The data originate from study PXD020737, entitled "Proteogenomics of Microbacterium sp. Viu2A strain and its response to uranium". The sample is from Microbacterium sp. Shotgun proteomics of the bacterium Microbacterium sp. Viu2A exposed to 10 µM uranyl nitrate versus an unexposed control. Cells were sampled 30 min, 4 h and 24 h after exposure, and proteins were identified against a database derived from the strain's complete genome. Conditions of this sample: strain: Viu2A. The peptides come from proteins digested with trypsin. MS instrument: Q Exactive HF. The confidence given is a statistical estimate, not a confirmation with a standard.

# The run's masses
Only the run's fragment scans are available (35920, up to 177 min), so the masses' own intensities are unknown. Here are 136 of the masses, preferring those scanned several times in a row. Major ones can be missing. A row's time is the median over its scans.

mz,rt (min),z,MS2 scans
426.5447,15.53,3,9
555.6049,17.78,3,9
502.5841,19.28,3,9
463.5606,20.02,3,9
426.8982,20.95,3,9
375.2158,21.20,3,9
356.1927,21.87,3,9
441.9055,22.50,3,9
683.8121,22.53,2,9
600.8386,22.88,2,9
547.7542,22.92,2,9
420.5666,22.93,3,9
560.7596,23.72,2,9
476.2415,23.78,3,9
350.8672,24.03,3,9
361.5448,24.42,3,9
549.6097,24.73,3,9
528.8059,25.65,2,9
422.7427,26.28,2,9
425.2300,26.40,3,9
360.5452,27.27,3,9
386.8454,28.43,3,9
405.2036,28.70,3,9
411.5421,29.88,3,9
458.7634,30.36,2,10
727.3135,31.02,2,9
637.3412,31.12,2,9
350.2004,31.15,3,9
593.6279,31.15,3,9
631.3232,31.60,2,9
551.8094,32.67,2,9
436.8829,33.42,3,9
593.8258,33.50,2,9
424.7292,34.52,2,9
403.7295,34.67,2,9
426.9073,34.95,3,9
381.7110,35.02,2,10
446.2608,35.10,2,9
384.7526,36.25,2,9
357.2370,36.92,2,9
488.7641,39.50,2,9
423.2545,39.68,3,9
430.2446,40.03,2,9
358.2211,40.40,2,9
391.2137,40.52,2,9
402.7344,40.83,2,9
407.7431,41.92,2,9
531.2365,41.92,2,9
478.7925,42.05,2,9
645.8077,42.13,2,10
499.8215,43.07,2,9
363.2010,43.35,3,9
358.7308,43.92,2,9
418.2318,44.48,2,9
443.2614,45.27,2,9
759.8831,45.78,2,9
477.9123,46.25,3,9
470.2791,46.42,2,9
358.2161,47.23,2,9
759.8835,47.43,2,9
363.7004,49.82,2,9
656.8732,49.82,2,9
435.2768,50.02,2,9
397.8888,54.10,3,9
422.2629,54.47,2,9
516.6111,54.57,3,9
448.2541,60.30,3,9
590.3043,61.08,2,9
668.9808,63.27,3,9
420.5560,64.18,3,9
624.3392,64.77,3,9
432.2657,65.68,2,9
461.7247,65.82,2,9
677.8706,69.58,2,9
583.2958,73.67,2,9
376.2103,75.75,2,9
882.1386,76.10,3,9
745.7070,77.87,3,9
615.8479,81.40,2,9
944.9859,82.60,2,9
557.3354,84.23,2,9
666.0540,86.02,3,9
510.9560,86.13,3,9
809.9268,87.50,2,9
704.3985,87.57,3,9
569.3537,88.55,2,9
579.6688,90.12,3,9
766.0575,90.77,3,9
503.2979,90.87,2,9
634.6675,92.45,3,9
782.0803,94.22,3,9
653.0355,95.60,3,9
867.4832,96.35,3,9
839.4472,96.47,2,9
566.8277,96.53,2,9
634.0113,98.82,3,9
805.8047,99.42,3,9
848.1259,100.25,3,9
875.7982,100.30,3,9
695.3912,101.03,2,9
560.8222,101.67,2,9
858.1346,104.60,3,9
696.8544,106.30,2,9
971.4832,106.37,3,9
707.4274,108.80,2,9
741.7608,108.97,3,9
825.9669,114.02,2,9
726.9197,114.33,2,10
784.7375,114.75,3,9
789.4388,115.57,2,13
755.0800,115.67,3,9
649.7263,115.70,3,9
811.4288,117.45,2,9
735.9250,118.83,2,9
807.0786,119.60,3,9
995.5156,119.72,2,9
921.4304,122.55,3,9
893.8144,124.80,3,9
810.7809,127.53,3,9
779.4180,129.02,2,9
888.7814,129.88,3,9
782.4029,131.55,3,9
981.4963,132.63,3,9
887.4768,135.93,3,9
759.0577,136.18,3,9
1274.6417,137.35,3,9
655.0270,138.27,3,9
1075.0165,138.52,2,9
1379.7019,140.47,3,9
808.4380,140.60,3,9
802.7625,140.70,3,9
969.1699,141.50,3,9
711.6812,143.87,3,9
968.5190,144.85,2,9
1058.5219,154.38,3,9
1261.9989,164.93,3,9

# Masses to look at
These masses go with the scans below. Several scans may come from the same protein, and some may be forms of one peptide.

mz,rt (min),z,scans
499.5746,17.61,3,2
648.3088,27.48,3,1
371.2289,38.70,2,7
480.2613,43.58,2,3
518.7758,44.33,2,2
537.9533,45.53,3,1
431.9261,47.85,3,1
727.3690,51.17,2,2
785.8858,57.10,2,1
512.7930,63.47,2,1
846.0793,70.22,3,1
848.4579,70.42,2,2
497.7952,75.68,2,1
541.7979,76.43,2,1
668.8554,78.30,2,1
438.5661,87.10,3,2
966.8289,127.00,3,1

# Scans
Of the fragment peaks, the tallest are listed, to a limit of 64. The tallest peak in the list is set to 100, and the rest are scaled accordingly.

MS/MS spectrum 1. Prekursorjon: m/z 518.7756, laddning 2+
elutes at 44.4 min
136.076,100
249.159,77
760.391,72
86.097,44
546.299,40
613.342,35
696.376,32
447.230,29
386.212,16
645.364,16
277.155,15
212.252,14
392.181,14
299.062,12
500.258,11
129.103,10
ID: LYDVVASGGR (0.90)
Annotation:
447.230,y_5
546.299,y_6
645.364,y_7
760.391,y_8
277.155,b_2
392.181,b_3
249.159,a_2
86.097,Imm-L/I
136.076,Imm-Y

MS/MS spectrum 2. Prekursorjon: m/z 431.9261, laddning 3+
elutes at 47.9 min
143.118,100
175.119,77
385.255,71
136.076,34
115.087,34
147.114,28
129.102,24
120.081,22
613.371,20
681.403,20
ID: GIARPSVVEPLR (0.90)
Annotation:
175.119,y_1
385.255,y_3
613.371,y_5
681.403,b_7
143.118,a_2

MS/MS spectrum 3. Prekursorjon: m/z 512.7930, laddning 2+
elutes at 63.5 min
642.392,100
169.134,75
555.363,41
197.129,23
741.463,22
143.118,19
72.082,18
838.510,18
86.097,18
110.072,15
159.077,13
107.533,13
ID: DAPVSPLGIR (0.90)
Annotation:
555.363,y_5
642.392,y_6
741.463,y_7
838.510,y_8
159.077,a_2
169.134,internal-PV-CO
197.129,internal-PV
72.082,Imm-V
86.097,Imm-L/I

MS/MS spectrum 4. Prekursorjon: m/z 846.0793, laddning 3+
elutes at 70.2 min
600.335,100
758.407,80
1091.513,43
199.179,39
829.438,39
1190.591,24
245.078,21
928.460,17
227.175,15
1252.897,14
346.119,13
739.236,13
ID: LLGYDSHAAYVTADETAGTPGAVEK (0.90)
Annotation:
600.335,y_6
758.407,y_8
829.438,y_9
227.175,b_2
928.460,b_9
1091.513,b_10
1190.591,b_11
199.179,a_2
245.078,internal-DE

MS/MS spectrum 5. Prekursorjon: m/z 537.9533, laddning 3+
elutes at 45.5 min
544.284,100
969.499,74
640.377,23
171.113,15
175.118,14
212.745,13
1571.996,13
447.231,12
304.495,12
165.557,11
ID: IREGIAVDDVPSANR (0.90)
Annotation:
175.118,y_1
447.231,y_4
544.284,y_5
640.377,b_6
969.499,b_9
171.113,internal-GI

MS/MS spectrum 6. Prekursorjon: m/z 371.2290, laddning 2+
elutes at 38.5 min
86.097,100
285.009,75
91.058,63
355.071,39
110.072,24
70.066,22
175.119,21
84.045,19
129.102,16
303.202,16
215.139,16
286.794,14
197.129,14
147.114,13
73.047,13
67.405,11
ID: ELPVVGK (0.75)
Annotation:
147.114,y_1
303.202,y_3
129.102,y_1-H2O
215.139,a_2
70.066,Imm-P
84.045,Imm-E-H2O
86.097,Imm-L/I

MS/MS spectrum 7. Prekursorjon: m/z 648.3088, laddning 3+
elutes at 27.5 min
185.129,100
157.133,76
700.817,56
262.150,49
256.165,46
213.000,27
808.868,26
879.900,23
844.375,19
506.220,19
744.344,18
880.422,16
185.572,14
ID: LAAAESPAAGTERPDDESR (0.90)
Annotation:
262.150,y_2
506.220,y_4
700.817,y_13++
744.344,y_14++
808.868,y_15++
844.375,y_16++
879.900,y_17++
185.129,b_2
256.165,b_3
157.133,a_2

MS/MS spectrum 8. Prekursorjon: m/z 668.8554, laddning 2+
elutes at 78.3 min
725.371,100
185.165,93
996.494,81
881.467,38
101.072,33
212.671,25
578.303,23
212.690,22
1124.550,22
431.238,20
ID: VLQDGVFFAANR (0.99)
Annotation:
431.238,y_4
578.303,y_5
725.371,y_6
881.467,y_8
996.494,y_9
1124.550,y_10
185.165,a_2
101.072,Imm-Q

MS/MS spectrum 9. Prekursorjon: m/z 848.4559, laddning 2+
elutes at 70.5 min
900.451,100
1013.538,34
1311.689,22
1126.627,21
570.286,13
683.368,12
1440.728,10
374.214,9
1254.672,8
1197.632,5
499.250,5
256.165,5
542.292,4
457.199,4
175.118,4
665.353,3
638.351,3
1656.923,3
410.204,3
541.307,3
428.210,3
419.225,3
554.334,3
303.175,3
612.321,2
ID: AAIEGGALLPVQSDAQR (0.99)
Annotation:
175.118,y_1
303.175,y_2
374.214,y_3
900.451,y_8
1013.538,y_9
1126.627,y_10
1254.672,y_12
1311.689,y_13
1440.728,y_14
256.165,b_3
499.250,b_6
570.286,b_7
683.368,b_8
665.353,b_8-H2O
542.292,a_7

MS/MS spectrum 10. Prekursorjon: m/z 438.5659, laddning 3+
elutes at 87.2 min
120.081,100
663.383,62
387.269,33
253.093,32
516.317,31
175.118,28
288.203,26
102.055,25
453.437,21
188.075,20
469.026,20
ID: EGLDHVFEVLR (0.99)
Annotation:
175.118,y_1
288.203,y_2
387.269,y_3
516.317,y_4
663.383,y_5
102.055,a_1
253.093,internal-DH
120.081,Imm-F

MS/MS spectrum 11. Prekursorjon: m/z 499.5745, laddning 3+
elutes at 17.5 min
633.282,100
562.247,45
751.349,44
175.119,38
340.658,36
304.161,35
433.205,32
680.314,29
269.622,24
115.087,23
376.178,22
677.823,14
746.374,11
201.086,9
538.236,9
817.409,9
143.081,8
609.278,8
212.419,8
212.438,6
ID: AAHREDALAEEQ(deam)R (0.98)
Annotation:
175.119,y_1
304.161,y_2
433.205,y_3
562.247,y_4
633.282,y_5
746.374,y_6
817.409,y_7
677.823,y_11++
143.081,b_2
680.314,b_6
340.658,b_6++
751.349,b_7
376.178,b_7++
115.087,a_2
201.086,internal-AE
538.236,internal-HRED

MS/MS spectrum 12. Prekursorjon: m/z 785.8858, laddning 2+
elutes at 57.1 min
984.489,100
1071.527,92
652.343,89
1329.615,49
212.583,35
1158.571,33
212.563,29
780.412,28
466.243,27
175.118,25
ID: GALGNSSGFQSVQYR (0.99)
Annotation:
175.118,y_1
466.243,y_3
652.343,y_5
780.412,y_6
984.489,y_8
1071.527,y_9
1158.571,y_10
1329.615,y_12

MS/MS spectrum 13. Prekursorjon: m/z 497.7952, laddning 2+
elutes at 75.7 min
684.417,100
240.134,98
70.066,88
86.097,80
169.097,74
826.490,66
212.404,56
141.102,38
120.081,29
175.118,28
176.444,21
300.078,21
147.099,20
ID: APAAPLWLR (0.99)
Annotation:
175.118,y_1
684.417,y_5
826.490,y_7
169.097,b_2
240.134,b_3
141.102,a_2
70.066,Imm-P
86.097,Imm-L/I

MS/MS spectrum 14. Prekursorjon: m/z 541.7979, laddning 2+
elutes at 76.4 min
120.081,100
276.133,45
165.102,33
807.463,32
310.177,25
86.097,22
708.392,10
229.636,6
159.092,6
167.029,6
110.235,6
ID: FQVGVLEYK (0.90)
Annotation:
310.177,y_2
708.392,y_6
807.463,y_7
276.133,b_2
86.097,Imm-L/I
120.081,Imm-F

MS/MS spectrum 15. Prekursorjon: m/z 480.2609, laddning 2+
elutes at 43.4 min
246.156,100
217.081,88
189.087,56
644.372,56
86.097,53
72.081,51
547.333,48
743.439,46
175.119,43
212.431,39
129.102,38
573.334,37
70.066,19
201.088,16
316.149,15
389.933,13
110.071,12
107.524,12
ID: SEVAVLDAR (0.99)
Annotation:
175.119,y_1
246.156,y_2
573.334,y_5
644.372,y_6
743.439,y_7
217.081,b_2
316.149,b_3
189.087,a_2
72.081,Imm-V
86.097,Imm-L/I

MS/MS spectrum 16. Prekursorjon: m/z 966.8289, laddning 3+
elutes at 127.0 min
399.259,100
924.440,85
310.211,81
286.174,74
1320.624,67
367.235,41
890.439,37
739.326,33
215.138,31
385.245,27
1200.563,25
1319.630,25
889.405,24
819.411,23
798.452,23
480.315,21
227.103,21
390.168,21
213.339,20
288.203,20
ID: no peptide assigned

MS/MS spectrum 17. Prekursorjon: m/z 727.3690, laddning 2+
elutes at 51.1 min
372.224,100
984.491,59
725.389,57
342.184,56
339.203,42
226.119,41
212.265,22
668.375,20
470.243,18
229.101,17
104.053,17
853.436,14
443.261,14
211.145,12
ID: MPLQMQGPQAPQK (0.99)
Annotation:
372.224,y_3
443.261,y_4
668.375,y_6
725.389,y_7
984.491,y_9
229.101,b_2
342.184,b_3
470.243,b_4
211.145,internal-PL
226.119,internal-PQ
339.203,internal-PLQ
104.053,Imm-M

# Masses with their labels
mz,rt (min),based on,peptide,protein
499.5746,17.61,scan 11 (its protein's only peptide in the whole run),AAHREDALAEEQ(deam)R,Colicin import membrane protein (A0A4Y4B7Y1) (rests on one peptide)
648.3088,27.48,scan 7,LAAAESPAAGTERPDDESR,Heme chaperone HemW (A0AAD3X5G6)
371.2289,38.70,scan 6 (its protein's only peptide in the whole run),ELPVVGK (uncertain),"DUF808 family protein (A0AAD3X292), if the peptide is right (rests on one peptide)"
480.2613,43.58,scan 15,SEVAVLDAR,ABC transporter ATP-binding protein (A0AAD3X0B7)
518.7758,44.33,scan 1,LYDVVASGGR,Glycosyltransferase (A0ACD4B2E7)
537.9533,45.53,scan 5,IREGIAVDDVPSANR,Heme chaperone HemW (A0AAD3X5G6)
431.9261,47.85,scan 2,GIARPSVVEPLR,Glycosyltransferase (A0ACD4B2E7)
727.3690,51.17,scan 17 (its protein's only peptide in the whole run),MPLQMQGPQAPQK,Cytochrome bc1 complex cytochrome c subunit (A0AAJ5VDQ2) (rests on one peptide)
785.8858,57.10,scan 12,GALGNSSGFQSVQYR,kynA
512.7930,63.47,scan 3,DAPVSPLGIR,ABC transporter ATP-binding protein (A0AAD3X0B7)
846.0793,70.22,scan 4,LLGYDSHAAYVTADETAGTPGAVEK,M3 family metallopeptidase (A0AAD3X5I1)
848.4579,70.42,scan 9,AAIEGGALLPVQSDAQR,Zinc-dependent metalloprotease (A0AAJ5SHG7)
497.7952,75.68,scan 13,APAAPLWLR,Glycosyltransferase (A0ACD4B2E7)
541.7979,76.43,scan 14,FQVGVLEYK,UvrABC system protein A (A0A4Y4B7Z9)
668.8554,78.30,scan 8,VLQDGVFFAANR,M3 family metallopeptidase (A0AAD3X5I1)
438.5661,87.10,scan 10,EGLDHVFEVLR,CarD family transcriptional regulator (A0ACD4B3E5)
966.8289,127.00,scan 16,unlabelled,-

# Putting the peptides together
- Scans 1, 2 and 13: 3 peptides of Glycosyltransferase (NMQ05_11465, A0ACD4B2E7, Microbacterium maritypicum). These scans cover residues 285-293, 558-569 and 628-637 of its 709 residues.
- Scans 3 and 15: 2 peptides of ABC transporter ATP-binding protein (F6W70_17170, A0AAD3X0B7, Microbacterium maritypicum). These scans cover residues 2-10 and 70-79 of its 279 residues.
- Scans 4 and 8: 2 peptides of M3 family metallopeptidase (F6W70_09935, A0AAD3X5I1, Microbacterium maritypicum). These scans cover residues 276-300 and 367-378 of its 683 residues.
- Scans 5 and 7: 2 peptides of Heme chaperone HemW (F6W70_09590, A0AAD3X5G6, Microbacterium maritypicum). These scans cover residues 321-339 and 350-364 of its 405 residues.